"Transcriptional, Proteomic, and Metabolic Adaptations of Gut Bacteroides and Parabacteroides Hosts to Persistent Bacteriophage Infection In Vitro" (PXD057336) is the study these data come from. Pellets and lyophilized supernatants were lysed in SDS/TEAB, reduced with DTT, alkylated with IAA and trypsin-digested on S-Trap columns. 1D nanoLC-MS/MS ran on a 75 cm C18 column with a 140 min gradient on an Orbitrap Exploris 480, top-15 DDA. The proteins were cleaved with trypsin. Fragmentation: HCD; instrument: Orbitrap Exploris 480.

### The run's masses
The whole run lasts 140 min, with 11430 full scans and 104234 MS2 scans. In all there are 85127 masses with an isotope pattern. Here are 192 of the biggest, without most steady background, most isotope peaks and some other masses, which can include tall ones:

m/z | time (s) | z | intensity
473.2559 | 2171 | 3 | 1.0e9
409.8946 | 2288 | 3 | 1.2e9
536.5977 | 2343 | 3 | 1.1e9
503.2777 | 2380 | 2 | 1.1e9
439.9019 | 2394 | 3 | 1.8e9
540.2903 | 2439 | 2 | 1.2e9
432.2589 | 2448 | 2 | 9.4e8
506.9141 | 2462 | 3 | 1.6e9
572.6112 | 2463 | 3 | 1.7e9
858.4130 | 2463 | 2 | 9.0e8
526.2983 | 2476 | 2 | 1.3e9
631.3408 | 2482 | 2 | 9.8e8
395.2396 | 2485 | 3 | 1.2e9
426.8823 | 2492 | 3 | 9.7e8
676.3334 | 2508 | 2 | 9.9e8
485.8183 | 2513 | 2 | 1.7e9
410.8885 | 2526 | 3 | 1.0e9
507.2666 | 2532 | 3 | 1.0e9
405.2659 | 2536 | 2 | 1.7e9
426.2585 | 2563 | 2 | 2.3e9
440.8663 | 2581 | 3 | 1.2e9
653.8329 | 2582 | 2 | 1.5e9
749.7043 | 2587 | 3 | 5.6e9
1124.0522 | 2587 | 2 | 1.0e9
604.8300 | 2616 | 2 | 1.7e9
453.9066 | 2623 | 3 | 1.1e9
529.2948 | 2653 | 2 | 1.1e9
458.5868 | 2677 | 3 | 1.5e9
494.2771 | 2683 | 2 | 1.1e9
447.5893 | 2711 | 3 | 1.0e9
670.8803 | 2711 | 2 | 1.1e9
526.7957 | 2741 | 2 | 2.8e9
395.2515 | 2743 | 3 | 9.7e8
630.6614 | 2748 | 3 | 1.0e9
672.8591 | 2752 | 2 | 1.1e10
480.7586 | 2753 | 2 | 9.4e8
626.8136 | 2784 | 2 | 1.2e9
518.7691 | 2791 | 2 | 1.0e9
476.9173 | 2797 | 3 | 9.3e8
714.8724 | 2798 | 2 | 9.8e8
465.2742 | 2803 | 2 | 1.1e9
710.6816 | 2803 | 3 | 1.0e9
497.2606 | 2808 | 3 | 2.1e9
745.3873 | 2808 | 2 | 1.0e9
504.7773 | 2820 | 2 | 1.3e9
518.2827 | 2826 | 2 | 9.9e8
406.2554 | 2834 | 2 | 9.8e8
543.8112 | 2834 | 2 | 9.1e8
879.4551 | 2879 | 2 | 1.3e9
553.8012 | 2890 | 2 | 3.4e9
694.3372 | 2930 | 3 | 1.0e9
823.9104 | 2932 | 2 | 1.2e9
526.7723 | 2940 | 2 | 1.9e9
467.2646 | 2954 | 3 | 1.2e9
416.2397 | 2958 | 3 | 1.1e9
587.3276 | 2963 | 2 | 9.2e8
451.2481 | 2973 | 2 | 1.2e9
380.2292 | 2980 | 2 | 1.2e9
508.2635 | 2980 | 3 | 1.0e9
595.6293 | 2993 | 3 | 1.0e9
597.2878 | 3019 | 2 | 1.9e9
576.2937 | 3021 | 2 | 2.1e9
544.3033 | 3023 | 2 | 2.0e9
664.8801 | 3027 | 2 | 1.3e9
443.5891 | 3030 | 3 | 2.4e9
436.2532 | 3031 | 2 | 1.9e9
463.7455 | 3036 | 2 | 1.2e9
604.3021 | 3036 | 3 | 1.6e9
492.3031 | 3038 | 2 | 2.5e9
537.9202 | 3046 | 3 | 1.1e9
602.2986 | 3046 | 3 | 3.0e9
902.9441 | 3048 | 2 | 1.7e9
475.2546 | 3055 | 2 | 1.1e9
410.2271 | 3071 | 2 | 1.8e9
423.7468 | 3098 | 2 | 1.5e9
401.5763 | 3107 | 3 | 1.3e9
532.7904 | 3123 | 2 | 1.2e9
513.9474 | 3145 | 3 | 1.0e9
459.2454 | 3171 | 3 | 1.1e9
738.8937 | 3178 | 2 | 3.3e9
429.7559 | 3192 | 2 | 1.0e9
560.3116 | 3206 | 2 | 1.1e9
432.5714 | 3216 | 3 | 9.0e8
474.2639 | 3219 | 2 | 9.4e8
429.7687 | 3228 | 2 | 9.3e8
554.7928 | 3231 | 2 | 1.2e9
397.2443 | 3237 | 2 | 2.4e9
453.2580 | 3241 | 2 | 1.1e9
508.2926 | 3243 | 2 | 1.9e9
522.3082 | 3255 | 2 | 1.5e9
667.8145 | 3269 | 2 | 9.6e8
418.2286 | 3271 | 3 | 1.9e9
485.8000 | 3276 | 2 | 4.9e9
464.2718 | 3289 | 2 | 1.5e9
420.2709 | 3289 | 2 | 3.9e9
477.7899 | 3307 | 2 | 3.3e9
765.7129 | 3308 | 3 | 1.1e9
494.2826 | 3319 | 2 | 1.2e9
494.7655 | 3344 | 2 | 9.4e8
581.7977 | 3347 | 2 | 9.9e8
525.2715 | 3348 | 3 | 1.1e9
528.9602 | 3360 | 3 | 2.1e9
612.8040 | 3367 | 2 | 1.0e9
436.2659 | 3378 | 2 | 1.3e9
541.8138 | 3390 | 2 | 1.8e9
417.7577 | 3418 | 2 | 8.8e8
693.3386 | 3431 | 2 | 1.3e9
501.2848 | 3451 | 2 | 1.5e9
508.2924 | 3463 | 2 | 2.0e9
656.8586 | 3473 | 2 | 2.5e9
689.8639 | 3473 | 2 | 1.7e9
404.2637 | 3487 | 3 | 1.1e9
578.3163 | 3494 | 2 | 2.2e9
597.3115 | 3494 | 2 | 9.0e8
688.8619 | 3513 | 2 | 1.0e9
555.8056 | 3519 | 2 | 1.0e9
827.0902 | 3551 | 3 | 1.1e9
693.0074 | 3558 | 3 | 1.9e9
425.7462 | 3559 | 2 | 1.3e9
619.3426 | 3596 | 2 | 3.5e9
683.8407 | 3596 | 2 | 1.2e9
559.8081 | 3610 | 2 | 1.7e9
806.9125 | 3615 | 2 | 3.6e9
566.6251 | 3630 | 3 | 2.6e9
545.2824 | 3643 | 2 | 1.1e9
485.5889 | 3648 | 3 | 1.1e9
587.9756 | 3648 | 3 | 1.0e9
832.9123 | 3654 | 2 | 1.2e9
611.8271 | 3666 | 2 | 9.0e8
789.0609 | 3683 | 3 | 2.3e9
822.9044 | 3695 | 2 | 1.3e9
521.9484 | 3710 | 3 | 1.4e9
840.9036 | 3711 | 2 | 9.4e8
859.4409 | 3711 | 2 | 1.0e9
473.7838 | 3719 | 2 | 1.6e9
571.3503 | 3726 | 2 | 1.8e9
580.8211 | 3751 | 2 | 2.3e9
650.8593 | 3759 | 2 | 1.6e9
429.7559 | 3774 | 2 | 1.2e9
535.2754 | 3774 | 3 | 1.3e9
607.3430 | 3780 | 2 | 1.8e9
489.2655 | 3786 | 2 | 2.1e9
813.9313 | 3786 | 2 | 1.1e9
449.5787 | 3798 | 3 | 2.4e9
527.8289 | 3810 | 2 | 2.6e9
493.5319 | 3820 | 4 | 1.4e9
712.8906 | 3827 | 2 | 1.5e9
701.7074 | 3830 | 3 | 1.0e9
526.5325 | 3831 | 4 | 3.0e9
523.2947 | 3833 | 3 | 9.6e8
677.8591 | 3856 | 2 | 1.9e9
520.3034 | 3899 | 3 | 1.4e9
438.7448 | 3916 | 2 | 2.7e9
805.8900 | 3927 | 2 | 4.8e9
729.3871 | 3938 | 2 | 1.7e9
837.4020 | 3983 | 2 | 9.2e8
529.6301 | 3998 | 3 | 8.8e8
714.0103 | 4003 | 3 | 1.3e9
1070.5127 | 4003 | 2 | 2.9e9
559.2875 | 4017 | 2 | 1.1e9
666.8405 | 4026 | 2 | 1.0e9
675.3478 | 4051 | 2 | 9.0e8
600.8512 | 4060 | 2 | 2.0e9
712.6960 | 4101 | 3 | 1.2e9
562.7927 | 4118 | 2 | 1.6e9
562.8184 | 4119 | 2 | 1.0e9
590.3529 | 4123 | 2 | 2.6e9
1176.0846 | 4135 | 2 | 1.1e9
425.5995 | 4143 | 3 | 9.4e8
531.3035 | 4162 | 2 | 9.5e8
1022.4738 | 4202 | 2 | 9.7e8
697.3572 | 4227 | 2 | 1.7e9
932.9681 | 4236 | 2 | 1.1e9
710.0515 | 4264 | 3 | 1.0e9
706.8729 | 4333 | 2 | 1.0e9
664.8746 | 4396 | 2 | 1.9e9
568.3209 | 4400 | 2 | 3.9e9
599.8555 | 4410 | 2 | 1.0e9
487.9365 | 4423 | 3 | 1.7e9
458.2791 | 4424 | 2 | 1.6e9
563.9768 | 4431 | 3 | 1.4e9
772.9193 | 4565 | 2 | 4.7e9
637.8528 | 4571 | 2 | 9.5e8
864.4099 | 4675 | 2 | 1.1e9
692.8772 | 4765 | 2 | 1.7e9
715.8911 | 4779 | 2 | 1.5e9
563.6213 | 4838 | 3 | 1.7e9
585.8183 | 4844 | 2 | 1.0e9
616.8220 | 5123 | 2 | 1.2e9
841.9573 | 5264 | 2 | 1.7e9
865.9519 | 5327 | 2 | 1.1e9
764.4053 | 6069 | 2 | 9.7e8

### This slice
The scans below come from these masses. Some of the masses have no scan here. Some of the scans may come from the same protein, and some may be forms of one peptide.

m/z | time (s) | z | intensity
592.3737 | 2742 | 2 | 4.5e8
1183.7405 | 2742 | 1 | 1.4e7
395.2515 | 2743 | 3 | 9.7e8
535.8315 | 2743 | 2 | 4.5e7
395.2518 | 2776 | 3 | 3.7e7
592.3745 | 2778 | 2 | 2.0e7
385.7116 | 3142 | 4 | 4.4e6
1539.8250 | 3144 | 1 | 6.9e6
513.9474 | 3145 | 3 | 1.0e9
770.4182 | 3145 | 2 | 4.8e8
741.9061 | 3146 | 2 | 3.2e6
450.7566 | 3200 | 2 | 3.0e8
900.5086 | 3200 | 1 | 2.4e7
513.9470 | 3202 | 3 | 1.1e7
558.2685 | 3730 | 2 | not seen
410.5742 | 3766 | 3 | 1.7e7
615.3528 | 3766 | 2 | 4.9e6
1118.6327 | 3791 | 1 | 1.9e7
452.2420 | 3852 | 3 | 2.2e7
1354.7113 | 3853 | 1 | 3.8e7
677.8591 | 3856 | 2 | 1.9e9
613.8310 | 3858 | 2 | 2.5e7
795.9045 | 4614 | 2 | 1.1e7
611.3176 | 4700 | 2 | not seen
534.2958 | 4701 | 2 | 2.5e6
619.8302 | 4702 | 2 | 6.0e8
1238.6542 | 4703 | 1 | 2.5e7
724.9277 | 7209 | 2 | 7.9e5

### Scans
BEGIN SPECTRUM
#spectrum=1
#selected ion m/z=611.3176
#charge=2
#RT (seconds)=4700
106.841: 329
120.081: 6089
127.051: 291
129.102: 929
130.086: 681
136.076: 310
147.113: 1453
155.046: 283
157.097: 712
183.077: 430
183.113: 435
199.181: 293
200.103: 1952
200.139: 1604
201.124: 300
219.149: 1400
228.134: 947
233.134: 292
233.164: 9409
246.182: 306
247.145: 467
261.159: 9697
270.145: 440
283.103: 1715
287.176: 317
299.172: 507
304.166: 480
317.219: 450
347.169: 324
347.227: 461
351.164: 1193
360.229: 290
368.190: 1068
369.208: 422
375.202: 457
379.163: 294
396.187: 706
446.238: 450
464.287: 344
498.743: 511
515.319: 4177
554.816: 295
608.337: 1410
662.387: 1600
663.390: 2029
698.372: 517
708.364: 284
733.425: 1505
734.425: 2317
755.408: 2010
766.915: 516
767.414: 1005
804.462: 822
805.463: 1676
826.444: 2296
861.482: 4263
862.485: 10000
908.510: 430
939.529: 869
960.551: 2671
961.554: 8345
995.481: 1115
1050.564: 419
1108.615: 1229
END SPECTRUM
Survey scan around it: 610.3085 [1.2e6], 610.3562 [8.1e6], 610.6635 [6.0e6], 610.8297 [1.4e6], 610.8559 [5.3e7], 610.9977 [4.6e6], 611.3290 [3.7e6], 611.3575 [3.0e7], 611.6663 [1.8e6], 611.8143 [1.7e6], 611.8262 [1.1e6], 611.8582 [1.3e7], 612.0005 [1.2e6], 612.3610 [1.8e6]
Peptide call: GN[-17.0265]QLAFGSFGIK
Confidence: 45%
Alternatives: GNQ[-17.0265]LAFGSFGIK (prob. 30%)
Too few site-determining ions to place the modification firmly.
Source protein: Large ribosomal subunit protein uL16 (rplP, Q8A483, Bacteroides thetaiotaomicron), if the peptide is right
Marked peaks (first sequence):
y1+ 147.113
y3+ 317.219
y4+ 464.287
y6+ 608.337
y7+ 755.408
y8+ 826.444
y9+ 939.529
b2+ 155.046
b3+ 283.103
b4+ 396.187
y1-H2O+ 129.102
y1-NH3+ 130.086
y10-NH3+ 1050.564
b4-NH3+ 379.163
a2+ 127.051
a4+ 368.190
imm F 120.081

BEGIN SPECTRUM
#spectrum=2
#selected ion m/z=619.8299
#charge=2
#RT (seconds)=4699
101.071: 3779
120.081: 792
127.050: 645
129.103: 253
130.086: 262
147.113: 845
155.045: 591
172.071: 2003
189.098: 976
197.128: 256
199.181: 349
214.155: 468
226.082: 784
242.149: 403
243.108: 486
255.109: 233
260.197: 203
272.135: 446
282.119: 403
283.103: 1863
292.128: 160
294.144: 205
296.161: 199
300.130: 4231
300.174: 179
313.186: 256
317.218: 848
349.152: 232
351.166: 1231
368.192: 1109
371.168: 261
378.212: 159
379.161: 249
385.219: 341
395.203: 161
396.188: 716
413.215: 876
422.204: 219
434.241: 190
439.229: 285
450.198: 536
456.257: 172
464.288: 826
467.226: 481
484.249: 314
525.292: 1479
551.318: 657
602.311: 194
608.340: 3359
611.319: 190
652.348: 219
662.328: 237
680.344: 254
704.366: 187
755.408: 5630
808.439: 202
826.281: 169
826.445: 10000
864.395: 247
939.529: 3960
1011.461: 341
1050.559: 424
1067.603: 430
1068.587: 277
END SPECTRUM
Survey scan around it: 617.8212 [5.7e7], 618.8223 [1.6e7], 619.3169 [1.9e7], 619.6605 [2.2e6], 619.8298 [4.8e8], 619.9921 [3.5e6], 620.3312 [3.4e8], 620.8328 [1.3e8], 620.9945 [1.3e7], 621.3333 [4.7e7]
Peptide call: GNQLAFGSFGIK
Confidence: 99%
Source protein: Large ribosomal subunit protein uL16 (rplP, Q8A483, Bacteroides thetaiotaomicron)
Marked peaks:
y1+ 147.113
y2+ 260.197
y3+ 317.218
y4+ 464.288
y5+ 551.318
y6+ 608.340
y7+ 755.408
y8+ 826.445
y9+ 939.529
b2+ 172.071
b3+ 300.130
b4+ 413.215
b5+ 484.249
y1-H2O+ 129.103
y1-NH3+ 130.086
y6-NH3++ 296.161
y8-H2O+ 808.439
y10-NH3+ 1050.559
y10-H2O++ 525.292
b2-NH3+ 155.045
b3-H2O+ 282.119
b3-NH3+ 283.103
b4-H2O+ 395.203
b4-NH3+ 396.188
b5-NH3+ 467.226
a3+ 272.135
a4+ 385.219
a5+ 456.257
p-NH3++ 611.319
QL-CO internal 214.155
QL internal 242.149
NQ internal 243.108
FGS internal 292.128
QLA internal 313.186
GSFG internal 349.152
imm Q 101.071
imm F 120.081

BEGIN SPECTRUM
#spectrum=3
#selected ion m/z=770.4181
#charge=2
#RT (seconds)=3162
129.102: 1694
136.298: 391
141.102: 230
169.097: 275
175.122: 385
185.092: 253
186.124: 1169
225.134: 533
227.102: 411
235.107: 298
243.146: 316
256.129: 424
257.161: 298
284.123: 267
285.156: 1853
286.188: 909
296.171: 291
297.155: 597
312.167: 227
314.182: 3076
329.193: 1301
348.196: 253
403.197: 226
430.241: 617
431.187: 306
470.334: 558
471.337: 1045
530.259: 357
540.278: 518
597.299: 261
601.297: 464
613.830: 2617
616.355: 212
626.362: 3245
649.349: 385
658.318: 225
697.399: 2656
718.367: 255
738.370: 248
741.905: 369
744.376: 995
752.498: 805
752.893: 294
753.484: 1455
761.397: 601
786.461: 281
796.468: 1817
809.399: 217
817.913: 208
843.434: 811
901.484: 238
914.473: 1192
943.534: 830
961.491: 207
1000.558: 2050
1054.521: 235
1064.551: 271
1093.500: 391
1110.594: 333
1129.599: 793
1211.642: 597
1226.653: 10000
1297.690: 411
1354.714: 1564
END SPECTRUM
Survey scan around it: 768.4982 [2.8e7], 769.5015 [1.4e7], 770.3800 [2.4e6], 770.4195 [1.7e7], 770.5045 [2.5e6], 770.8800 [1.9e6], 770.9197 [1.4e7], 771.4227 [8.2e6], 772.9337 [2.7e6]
Peptide call: GKGAPEGFVAPVTPGR
Confidence: 99%
Source protein: Large ribosomal subunit protein uL16 (rplP, Q8A483, Bacteroides thetaiotaomicron)
Marked peaks:
y3+ 329.193
y4+ 430.241
y6+ 626.362
y7+ 697.399
y8+ 796.468
y9+ 943.534
y10+ 1000.558
y11+ 1129.599
y12+ 1226.653
y12++ 613.830
y13+ 1297.690
y13++ 649.349
y14+ 1354.714
y15++ 741.905
b2+ 186.124
b3+ 243.146
b4+ 314.182
b6+ 540.278
b7+ 597.299
b9+ 843.434
b10+ 914.473
b12+ 1110.594
b13+ 1211.642
y3-NH3+ 312.167
b2-NH3+ 169.097
b3-H2O+ 225.134
b4-H2O+ 296.171
b4-NH3+ 297.155
a4+ 286.188
PE internal 227.102
TPG internal 256.129
KGA internal 257.161
PEG internal 284.123
PEGFV internal 530.259
PEGFVA internal 601.297

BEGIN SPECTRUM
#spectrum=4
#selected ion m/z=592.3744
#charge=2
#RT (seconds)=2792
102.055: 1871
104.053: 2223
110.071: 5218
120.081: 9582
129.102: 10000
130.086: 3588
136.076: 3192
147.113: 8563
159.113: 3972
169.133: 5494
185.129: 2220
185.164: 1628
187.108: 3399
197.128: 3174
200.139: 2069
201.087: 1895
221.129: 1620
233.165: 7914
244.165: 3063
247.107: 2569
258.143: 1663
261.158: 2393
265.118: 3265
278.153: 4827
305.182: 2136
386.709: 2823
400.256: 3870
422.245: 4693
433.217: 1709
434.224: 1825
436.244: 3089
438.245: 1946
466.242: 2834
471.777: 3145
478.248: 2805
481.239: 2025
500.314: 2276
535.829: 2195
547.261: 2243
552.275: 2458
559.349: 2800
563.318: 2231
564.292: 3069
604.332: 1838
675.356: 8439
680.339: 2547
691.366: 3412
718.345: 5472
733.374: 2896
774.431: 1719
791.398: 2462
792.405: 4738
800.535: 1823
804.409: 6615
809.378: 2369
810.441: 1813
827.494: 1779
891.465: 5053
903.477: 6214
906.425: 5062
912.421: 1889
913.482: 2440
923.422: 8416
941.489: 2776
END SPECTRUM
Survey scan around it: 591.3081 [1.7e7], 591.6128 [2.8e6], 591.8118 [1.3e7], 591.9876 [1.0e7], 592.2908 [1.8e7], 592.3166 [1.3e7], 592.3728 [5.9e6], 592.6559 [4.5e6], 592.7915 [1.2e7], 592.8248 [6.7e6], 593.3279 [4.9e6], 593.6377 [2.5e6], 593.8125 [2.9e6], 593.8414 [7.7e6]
Peptide call: LAAQKLPITTK
Confidence: 90%
Source protein: Large ribosomal subunit protein uL16 (rplP, Q8A483, Bacteroides thetaiotaomicron)
Marked peaks:
y1+ 147.113
y5+ 559.349
y7+ 800.535
y9++ 500.314
y10++ 535.829
b2+ 185.129
y1-H2O+ 129.102
y1-NH3+ 130.086
Further peaks fit a co-eluting peptide: RFENKPVVAEAVESAK (3+, m/z 591.99): y3+ 305.182, b3+ 433.217, y4+ 434.224, b4+ 547.261, y6+ 604.332, b5+ 675.356, y7+ 733.374, y8+ 804.409, y9+ 903.477

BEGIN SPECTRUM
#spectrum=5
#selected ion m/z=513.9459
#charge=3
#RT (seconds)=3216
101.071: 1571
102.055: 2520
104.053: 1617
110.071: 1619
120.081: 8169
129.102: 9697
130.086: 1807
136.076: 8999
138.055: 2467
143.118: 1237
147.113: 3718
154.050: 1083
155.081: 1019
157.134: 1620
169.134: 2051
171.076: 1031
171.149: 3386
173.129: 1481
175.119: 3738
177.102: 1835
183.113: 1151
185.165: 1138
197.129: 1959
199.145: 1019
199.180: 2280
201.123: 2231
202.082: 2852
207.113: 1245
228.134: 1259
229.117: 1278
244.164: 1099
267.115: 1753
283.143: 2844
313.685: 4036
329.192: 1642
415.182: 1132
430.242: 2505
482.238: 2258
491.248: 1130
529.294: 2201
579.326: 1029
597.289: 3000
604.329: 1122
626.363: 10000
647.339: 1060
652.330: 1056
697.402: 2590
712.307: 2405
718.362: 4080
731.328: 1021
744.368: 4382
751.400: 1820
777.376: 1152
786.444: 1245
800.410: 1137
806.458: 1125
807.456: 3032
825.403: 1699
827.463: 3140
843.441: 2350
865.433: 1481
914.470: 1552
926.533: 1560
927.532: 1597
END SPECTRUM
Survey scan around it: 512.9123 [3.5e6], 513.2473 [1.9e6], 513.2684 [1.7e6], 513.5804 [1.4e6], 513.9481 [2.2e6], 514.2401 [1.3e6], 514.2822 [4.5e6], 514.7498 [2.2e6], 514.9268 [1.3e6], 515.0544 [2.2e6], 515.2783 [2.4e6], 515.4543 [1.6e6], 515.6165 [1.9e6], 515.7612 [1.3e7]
Same neutral mass as scan 3, in a different charge state. Recurring here: that scan's b7+, b9+, b10+, y3+, y4+, y6+ and y7+.
Peptide call: GKGAPEGFVAPVTPGR
Confidence: 90%
Source protein: Large ribosomal subunit protein uL16 (rplP, Q8A483, Bacteroides thetaiotaomicron)
Marked peaks:
y1+ 175.119
y3+ 329.192
y4+ 430.242
y6+ 626.363
y6++ 313.685
y7+ 697.402
b7+ 597.289
b8+ 744.368
b9+ 843.441
b10+ 914.470
y4-NH3++ 207.113
imm E 102.055
imm F 120.081

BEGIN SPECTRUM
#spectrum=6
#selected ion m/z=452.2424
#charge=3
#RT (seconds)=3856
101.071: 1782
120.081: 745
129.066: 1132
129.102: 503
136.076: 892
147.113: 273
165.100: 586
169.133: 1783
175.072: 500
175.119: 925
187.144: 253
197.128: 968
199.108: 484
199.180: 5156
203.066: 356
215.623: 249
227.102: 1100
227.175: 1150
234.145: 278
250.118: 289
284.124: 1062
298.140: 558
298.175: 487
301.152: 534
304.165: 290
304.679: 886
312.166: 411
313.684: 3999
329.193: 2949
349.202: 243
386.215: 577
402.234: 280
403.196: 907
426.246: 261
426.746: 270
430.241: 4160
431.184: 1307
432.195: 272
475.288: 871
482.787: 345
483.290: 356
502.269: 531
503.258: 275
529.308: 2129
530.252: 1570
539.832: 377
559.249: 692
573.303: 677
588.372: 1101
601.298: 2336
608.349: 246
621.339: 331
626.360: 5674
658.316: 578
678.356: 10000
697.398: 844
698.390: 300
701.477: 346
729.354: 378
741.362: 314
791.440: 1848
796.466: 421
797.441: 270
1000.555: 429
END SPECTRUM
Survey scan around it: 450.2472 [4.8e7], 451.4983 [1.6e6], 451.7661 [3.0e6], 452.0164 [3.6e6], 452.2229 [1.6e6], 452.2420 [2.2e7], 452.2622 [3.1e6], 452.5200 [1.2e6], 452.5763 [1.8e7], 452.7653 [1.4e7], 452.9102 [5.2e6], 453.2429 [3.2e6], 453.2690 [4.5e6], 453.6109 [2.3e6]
Relative to scan 5, the neutral mass is about 185.11 Da lighter. The peaks in common include scan 5's y1+, y3+, y4+, y6+, y6++ and y7+. Shifted by that mass: that scan's b8+ to 559.249 (b6+ here), b9+ to 658.316 (b7+ here), b10+ to 729.354 (b8+ here).
Peptide call: GAPEGFVAPVTPGR
Confidence: 99%
Source protein: Large ribosomal subunit protein uL16 (rplP, Q8A483, Bacteroides thetaiotaomicron)
Marked peaks:
y1+ 175.119
y3+ 329.193
y3++ 165.100
y4+ 430.241
y4++ 215.623
y5+ 529.308
y6+ 626.360
y6++ 313.684
y7+ 697.398
y7++ 349.202
y8+ 796.466
y10+ 1000.555
b2+ 129.066
b6+ 559.249
b7+ 658.316
b8+ 729.354
y3-NH3+ 312.166
y6-H2O+ 608.349
y6-H2O++ 304.679
a2+ 101.071
PV-CO internal 169.133
PV internal 197.128
TP internal 199.108
PE internal 227.102
PEG internal 284.124
APE internal 298.140
PVT internal 298.175
GFV internal 304.165
PEGFVA internal 601.298
imm F 120.081

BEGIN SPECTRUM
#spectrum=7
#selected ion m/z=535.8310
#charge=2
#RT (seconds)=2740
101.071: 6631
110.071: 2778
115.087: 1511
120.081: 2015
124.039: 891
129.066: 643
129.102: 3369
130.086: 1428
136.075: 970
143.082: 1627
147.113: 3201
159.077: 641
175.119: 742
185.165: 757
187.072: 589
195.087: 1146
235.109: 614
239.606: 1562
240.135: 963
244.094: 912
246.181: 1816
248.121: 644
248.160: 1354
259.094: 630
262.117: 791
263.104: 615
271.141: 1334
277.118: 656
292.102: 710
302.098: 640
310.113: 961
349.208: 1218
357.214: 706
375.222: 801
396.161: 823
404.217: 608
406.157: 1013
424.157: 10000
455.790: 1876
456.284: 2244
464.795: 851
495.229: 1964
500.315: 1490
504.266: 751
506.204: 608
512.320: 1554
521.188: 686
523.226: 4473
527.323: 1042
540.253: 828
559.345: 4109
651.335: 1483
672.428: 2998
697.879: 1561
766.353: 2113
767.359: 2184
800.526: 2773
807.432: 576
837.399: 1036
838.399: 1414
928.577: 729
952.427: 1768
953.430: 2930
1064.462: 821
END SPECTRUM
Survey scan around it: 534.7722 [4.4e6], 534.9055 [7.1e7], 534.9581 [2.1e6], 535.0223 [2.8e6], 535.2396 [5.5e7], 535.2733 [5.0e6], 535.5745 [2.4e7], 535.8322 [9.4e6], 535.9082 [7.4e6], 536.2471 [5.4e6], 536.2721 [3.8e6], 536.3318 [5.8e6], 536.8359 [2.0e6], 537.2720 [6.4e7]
Compared with scan 4, this peptide measures about 113.09 Da lighter. Shared peaks include scan 4's y1+, y5+, y7+ and y9++.
Peptide call: AAQKLPITTK
Confidence: 99%
Source protein: Large ribosomal subunit protein uL16 (rplP, Q8A483, Bacteroides thetaiotaomicron)
Marked peaks:
y1+ 147.113
y2+ 248.160
y3+ 349.208
y5+ 559.345
y6+ 672.428
y7+ 800.526
y8+ 928.577
y8++ 464.795
y9++ 500.315
b2+ 143.082
b3+ 271.141
b5+ 512.320
y1-H2O+ 129.102
y1-NH3+ 130.086
y8-H2O++ 455.790
y8-NH3++ 456.284
a2+ 115.087
p-NH3++ 527.323
imm Q 101.071

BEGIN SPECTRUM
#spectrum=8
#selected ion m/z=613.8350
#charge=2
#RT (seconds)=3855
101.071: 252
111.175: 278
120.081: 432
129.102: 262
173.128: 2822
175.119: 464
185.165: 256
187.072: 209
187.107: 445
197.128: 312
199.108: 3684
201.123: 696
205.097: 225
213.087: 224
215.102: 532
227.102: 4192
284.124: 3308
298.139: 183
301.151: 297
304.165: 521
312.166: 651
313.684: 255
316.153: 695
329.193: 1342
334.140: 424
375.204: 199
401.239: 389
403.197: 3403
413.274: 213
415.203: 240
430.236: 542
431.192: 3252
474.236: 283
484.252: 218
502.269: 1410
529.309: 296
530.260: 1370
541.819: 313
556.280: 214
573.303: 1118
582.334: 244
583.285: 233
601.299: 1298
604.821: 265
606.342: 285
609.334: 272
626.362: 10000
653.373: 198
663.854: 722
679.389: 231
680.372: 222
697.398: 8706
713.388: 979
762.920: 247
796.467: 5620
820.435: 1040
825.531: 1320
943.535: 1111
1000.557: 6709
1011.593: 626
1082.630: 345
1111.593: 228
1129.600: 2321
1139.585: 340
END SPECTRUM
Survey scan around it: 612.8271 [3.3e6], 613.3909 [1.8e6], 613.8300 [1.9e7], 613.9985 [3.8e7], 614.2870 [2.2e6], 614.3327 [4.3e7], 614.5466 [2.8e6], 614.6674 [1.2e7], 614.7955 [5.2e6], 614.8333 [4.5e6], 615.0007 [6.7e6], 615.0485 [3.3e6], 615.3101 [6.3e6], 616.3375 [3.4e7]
Against scan 6, the neutral mass is about 128.05 Da lighter. Recurring here: that scan's y3+, y4+, y5+, y6+, y6++, y7+, y8+ and y10+. Shifted by that mass: that scan's b6+ to 431.192 (b4+ here), b7+ to 530.260 (b5+ here), b8+ to 601.299 (b6+ here).
Peptide call: PEGFVAPVTPGR
Confidence: 90%
Source protein: Large ribosomal subunit protein uL16 (rplP, Q8A483, Bacteroides thetaiotaomicron)
Marked peaks:
y1+ 175.119
y3+ 329.193
y4+ 430.236
y5+ 529.309
y6+ 626.362
y6++ 313.684
y7+ 697.398
y8+ 796.467
y9+ 943.535
y10+ 1000.557
y11+ 1129.600
b2+ 227.102
b3+ 284.124
b4+ 431.192
b5+ 530.260
b6+ 601.299
y3-NH3+ 312.166
y6-NH3+ 609.334
y7-H2O+ 679.389
y7-NH3+ 680.372
y11-H2O+ 1111.593
b6-H2O+ 583.285
a2+ 199.108
a4+ 403.197
a5+ 502.269
a6+ 573.303
p-H2O++ 604.821
VT-CO internal 173.128
EG internal 187.072
PV internal 197.128
VT internal 201.123
GF internal 205.097
GFV internal 304.165
EGF internal 334.140
GFVA internal 375.204
imm F 120.081

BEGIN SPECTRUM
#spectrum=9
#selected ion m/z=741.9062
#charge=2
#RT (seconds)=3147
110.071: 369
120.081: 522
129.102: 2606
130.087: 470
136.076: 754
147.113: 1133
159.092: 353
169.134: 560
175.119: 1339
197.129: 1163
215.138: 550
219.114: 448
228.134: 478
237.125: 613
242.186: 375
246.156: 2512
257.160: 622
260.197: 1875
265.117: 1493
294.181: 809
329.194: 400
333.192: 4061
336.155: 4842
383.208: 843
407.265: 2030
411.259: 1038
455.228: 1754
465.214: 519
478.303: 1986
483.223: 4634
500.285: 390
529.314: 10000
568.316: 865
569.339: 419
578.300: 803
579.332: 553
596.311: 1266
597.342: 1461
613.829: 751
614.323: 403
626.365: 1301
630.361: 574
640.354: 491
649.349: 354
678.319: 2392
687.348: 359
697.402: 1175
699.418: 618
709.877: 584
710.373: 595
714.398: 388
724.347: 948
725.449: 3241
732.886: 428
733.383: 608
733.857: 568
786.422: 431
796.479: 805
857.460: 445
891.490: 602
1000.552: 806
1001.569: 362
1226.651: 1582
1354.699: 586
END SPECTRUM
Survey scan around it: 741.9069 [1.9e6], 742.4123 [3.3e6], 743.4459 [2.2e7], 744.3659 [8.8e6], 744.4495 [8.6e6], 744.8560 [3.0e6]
Against scan 5, this peptide measures about 57.02 Da lighter. Recurring here: that scan's y1+, y3+, y6+ and y7+. Moved by the same mass: scan 5's b8+ to 687.348 (b7+ here), b9+ to 786.422 (b8+ here), b10+ to 857.460 (b9+ here).
Peptide call: KGAPEGFVAPVTPGR
Confidence: 99%
Source protein: Large ribosomal subunit protein uL16 (rplP, Q8A483, Bacteroides thetaiotaomicron)
Marked peaks:
y1+ 175.119
y3+ 329.194
y5+ 529.314
y6+ 626.365
y7+ 697.402
y8+ 796.479
y10+ 1000.552
y12+ 1226.651
y12++ 613.829
y13++ 649.349
y14+ 1354.699
b3+ 257.160
b7+ 687.348
b8+ 786.422
b9+ 857.460
y13-H2O++ 640.354
p-NH3++ 733.383
imm F 120.081

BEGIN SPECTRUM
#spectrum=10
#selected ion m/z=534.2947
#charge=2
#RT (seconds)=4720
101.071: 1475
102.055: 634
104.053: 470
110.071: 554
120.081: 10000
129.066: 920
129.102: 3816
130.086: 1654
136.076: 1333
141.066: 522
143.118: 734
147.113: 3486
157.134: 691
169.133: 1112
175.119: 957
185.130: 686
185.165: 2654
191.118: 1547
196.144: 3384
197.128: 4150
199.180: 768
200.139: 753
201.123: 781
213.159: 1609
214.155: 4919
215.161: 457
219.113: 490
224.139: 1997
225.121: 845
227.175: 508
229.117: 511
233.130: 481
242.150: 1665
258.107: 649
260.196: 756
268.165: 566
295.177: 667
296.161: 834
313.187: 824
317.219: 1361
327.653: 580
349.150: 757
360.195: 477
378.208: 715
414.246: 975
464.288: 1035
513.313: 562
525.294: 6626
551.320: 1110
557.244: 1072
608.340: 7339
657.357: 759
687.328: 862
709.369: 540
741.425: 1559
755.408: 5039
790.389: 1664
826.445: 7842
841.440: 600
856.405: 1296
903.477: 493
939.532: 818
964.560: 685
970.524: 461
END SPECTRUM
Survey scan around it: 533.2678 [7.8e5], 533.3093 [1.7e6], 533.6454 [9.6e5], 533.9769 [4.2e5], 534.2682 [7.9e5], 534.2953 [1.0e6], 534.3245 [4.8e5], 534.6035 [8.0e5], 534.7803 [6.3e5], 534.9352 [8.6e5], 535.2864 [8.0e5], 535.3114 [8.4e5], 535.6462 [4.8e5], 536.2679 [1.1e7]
Against scan 2, the neutral mass is about 171.07 Da lighter. The two peak together, so the shorter may have broken off the longer in the ion source. Shared peaks include that scan's y2+, y3+, y4+, y5+, y6+, y7+, y8+ and y9+. Moved by the same mass: that scan's b4+ to 242.150 (b2+ here), b5+ to 313.187 (b3+ here).
Peptide call: QLAFGSFGIK
Confidence: 99%
Source protein: Large ribosomal subunit protein uL16 (rplP, Q8A483, Bacteroides thetaiotaomicron)
Marked peaks:
y1+ 147.113
y2+ 260.196
y3+ 317.219
y4+ 464.288
y5+ 551.320
y6+ 608.340
y7+ 755.408
y7++ 378.208
y8+ 826.445
y9+ 939.532
b2+ 242.150
b3+ 313.187
y1-H2O+ 129.102
y1-NH3+ 130.086
b2-H2O+ 224.139
b2-NH3+ 225.121
b3-H2O+ 295.177
b3-NH3+ 296.161
b8-H2O+ 790.389
b9-H2O+ 903.477
a1+ 101.071
a2+ 214.155
p-H2O++ 525.294
LA-CO internal 157.134
LA internal 185.130
AF-CO internal 191.118
AF internal 219.113
GSFG internal 349.150
imm F 120.081

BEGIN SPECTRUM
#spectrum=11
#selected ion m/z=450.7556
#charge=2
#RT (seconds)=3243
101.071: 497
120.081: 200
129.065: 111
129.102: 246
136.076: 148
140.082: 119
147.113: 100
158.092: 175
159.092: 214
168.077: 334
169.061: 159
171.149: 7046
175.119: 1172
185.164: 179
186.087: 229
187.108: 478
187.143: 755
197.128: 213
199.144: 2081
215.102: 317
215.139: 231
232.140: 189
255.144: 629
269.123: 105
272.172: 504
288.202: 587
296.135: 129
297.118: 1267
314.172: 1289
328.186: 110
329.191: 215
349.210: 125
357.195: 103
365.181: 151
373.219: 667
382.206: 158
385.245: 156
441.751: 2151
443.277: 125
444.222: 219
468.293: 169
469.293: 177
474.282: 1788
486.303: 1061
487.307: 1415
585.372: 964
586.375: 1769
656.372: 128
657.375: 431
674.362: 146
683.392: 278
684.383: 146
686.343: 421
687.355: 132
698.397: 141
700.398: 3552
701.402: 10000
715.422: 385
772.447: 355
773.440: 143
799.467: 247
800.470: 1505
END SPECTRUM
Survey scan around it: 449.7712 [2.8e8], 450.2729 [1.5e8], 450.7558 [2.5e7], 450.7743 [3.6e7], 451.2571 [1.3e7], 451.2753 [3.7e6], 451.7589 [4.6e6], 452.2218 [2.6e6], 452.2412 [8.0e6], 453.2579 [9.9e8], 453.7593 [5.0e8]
Peptide call: QGQIWIR
Confidence: 99%
Source protein: Large ribosomal subunit protein uL16 (rplP, Q8A483, Bacteroides thetaiotaomicron)
Marked peaks:
y1+ 175.119
y2+ 288.202
y3+ 474.282
y5+ 715.422
y6+ 772.447
b2+ 186.087
y5-NH3+ 698.397
b2-H2O+ 168.077
b2-NH3+ 169.061
b3-H2O+ 296.135
b3-NH3+ 297.118
a1+ 101.071
a2+ 158.092
p-H2O++ 441.751
imm W 159.092
Further peaks fit a co-eluting peptide: VVDVLTPR (2+, m/z 449.77): b2+ 199.144, y2+ 272.172, b3+ 314.172, y3+ 373.219, y4+ 486.303, y5+ 585.372, y6+ 700.398, y7+ 799.467

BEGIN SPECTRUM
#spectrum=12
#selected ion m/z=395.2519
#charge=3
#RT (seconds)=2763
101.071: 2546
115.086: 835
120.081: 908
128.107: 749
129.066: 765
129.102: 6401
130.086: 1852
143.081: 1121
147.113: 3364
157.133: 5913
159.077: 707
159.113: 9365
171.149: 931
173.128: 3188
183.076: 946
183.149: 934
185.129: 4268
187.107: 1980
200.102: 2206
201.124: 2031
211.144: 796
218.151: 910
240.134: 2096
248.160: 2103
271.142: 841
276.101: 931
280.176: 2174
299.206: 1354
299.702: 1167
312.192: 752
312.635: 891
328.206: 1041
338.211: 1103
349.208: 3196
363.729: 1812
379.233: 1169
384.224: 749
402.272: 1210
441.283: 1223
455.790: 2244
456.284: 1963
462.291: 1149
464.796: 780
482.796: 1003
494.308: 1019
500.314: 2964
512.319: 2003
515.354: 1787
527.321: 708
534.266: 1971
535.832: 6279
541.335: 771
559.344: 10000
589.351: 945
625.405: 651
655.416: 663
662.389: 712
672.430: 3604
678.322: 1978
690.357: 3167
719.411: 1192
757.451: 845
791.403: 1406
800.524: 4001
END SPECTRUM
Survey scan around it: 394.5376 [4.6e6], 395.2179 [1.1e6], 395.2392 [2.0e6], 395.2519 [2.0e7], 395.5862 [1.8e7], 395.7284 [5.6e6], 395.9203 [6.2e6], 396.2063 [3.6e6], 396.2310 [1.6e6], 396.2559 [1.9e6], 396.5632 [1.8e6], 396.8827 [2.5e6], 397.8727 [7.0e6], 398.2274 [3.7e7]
Same neutral mass as scan 4, in a different charge state and at about the same time. Recurring here: scan 4's b2+, y1+, y5+, y7+, y9++ and y10++.
Peptide call: LAAQKLPITTK
Confidence: 99%
Source protein: Large ribosomal subunit protein uL16 (rplP, Q8A483, Bacteroides thetaiotaomicron)
Marked peaks:
y1+ 147.113
y2+ 248.160
y3+ 349.208
y4+ 462.291
y5+ 559.344
y5++ 280.176
y6+ 672.430
y7+ 800.524
y8++ 464.796
y9++ 500.314
y10++ 535.832
b2+ 185.129
b4+ 384.224
b5+ 512.319
b6+ 625.405
y1-H2O+ 129.102
y1-NH3+ 130.086
y5-H2O+ 541.335
y6-NH3++ 328.206
y8-H2O++ 455.790
y8-NH3++ 456.284
y10-NH3++ 527.321
b5-H2O+ 494.308
a2+ 157.133
AA-CO internal 115.086
AA internal 143.081
LP-CO internal 183.149
AQ internal 200.102
LP internal 211.144
AAQ internal 271.142
PIT internal 312.192
AQKL internal 441.283
imm Q 101.071
Further peaks fit a co-eluting peptide: AGM[+15.9949]IALAK (2+, m/z 395.73): b2+ 129.066, y2+ 218.151, b3+ 276.101, y4+ 402.272, y5+ 515.354, y6+ 662.389, y7+ 719.411

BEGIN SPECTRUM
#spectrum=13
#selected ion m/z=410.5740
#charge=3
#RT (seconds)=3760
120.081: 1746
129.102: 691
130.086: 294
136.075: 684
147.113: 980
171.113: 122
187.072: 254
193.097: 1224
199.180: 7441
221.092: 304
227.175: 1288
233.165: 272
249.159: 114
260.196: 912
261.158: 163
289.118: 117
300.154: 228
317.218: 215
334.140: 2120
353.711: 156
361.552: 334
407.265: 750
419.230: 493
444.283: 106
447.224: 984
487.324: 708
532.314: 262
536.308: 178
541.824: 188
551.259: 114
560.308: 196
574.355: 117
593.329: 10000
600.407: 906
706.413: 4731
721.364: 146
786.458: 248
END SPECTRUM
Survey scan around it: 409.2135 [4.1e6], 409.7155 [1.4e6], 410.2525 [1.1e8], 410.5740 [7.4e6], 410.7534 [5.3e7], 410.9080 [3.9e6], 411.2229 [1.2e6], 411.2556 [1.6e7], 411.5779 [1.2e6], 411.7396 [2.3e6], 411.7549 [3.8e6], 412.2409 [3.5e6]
Peptide call: FPAKPLAMLGGK
Confidence: 90%
Source protein: 3-deoxy-manno-octulosonate cytidylyltransferase (kpsU, A0A6N2U0B9, Bacteroides intestinalis)
Marked peaks:
y1+ 147.113
y3+ 261.158
y8+ 786.458
y11++ 541.824
y11+++ 361.552
y1-H2O+ 129.102
y1-NH3+ 130.086
imm F 120.081
Further peaks fit a co-eluting peptide: ILGEFLK (2+, m/z 410.25): b2+ 227.175, y2+ 260.196, y3+ 407.265, y4+ 536.308, b5+ 560.308, y5+ 593.329, y6+ 706.413

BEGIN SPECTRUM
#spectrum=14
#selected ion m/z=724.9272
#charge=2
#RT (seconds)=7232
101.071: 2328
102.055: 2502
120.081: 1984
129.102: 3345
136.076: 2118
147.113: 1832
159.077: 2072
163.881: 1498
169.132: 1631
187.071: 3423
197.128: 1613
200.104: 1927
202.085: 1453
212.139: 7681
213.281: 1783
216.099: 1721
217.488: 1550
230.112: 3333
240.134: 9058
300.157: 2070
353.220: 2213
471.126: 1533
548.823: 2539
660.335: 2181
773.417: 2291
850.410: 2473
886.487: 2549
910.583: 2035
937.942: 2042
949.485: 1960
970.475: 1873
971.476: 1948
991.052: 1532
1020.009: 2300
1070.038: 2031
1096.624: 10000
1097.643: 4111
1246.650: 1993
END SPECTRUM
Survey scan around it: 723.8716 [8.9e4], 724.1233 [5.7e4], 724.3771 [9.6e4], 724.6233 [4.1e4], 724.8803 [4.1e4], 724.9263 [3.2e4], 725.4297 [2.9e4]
Peptide call: unidentified

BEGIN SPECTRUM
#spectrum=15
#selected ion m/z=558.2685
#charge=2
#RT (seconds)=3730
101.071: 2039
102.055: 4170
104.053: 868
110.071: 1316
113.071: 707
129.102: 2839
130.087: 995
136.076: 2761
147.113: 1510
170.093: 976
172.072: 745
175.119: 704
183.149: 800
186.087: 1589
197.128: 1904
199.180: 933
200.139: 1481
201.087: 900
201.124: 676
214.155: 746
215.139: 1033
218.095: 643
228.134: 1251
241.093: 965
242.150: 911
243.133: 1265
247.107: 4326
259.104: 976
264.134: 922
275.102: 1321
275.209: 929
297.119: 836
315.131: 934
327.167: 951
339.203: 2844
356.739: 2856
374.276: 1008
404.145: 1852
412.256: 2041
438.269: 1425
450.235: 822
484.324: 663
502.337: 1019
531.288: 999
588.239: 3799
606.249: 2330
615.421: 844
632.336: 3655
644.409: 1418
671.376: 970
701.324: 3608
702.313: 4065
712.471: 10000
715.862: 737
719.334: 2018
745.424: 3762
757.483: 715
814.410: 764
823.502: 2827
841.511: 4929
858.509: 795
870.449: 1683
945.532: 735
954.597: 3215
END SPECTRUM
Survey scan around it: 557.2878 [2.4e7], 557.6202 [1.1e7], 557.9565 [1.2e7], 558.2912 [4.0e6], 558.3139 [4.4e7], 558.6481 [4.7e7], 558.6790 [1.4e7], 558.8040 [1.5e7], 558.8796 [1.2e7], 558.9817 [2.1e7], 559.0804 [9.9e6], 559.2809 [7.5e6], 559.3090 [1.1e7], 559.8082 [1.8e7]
Peptide call: NMNALYFSR
Confidence: 85%
Source protein: 3-deoxy-manno-octulosonate cytidylyltransferase (kpsU, A0A6N2U0B9, Bacteroides intestinalis)
Marked peaks:
y1+ 175.119
y7+ 870.449
a2+ 218.095
imm M 104.053
imm Y 136.076
Further peaks fit a co-eluting peptide: QYEANIIEPLQVKK (3+, m/z 558.31): y1+ 147.113, y2+ 275.209, y3+ 374.276, y4+ 502.337, b5+ 606.249, y5+ 615.421, y6+ 712.471, b6+ 719.334, y7+ 841.511, y8+ 954.597

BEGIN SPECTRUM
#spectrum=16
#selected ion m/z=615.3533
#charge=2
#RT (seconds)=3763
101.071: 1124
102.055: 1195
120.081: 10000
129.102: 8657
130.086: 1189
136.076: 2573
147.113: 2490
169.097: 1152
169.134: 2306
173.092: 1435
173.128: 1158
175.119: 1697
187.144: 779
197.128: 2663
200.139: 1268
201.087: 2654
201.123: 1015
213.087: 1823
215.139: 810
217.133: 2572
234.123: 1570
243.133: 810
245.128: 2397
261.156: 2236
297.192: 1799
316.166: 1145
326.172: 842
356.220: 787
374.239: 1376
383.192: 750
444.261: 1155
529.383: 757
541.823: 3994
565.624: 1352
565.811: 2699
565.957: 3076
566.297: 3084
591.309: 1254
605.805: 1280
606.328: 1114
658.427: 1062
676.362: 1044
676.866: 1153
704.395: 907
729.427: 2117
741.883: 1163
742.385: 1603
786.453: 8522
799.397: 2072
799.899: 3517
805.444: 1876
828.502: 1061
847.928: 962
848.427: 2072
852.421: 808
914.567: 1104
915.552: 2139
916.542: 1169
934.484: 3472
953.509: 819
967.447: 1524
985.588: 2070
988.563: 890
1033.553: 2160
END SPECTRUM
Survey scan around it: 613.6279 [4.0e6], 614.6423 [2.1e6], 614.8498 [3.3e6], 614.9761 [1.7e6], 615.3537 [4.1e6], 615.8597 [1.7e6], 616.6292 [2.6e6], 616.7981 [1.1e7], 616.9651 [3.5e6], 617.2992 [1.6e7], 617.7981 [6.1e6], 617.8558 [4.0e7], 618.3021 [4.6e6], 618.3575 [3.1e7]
Same neutral mass as scan 13, in a different charge state and at about the same time. Shared peaks include scan 13's y1+, y3+, y8+ and y11++.
Peptide call: FPAKPLAMLGGK
Confidence: 90%
Source protein: 3-deoxy-manno-octulosonate cytidylyltransferase (kpsU, A0A6N2U0B9, Bacteroides intestinalis)
Marked peaks:
y1+ 147.113
y3+ 261.156
y4+ 374.239
y8+ 786.453
y10+ 985.588
y11++ 541.823
b2+ 245.128
b3+ 316.166
b4+ 444.261
y1-H2O+ 129.102
y1-NH3+ 130.086
a2+ 217.133
PAK internal 297.192
imm F 120.081

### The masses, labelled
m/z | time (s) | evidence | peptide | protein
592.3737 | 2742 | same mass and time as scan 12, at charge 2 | LAAQKLPITTK | rplP
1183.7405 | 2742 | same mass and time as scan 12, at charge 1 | LAAQKLPITTK | rplP
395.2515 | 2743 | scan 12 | LAAQKLPITTK | rplP
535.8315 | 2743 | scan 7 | AAQKLPITTK | rplP
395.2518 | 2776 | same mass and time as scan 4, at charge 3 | LAAQKLPITTK | rplP
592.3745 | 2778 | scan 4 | LAAQKLPITTK | rplP
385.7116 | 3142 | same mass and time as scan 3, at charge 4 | GKGAPEGFVAPVTPGR | rplP
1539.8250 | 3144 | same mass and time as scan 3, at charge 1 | GKGAPEGFVAPVTPGR | rplP
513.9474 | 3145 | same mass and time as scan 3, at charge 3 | GKGAPEGFVAPVTPGR | rplP
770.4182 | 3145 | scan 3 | GKGAPEGFVAPVTPGR | rplP
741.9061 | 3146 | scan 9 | KGAPEGFVAPVTPGR | rplP
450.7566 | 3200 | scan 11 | QGQIWIR | rplP
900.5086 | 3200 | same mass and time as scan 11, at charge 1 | QGQIWIR | rplP
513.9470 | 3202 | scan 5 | GKGAPEGFVAPVTPGR | rplP
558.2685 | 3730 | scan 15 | NMNALYFSR | kpsU
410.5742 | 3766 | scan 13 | FPAKPLAMLGGK | kpsU
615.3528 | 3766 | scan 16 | FPAKPLAMLGGK | kpsU
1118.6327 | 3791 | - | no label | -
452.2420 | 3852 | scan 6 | GAPEGFVAPVTPGR | rplP
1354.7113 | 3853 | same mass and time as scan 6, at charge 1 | GAPEGFVAPVTPGR | rplP
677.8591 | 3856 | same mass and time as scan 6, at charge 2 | GAPEGFVAPVTPGR | rplP
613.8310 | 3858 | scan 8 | PEGFVAPVTPGR | rplP
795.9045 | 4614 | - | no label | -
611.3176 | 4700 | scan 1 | GN[-17.0265]QLAFGSFGIK (only a guess) | rplP, if the peptide is right
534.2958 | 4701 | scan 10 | QLAFGSFGIK | rplP
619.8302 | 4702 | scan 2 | GNQLAFGSFGIK | rplP
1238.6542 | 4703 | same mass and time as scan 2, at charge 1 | GNQLAFGSFGIK | rplP
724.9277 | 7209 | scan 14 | no label | -

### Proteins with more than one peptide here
- Scans 2, 3, 4, 5, 6, 7, 8, 9, 10, 11 and 12: 9 peptides of Large ribosomal subunit protein uL16 (rplP, Q8A483, Bacteroides thetaiotaomicron). These scans cover residues 24-35, 61-67, 86-101 and 120-130 of its 144 residues. Scan 1 may belong here too.
- Scans 13, 15 and 16: 2 peptides of 3-deoxy-manno-octulosonate cytidylyltransferase (kpsU, A0A6N2U0B9, Bacteroides intestinalis). These scans cover residues 17-28 and 151-159 of its 250 residues.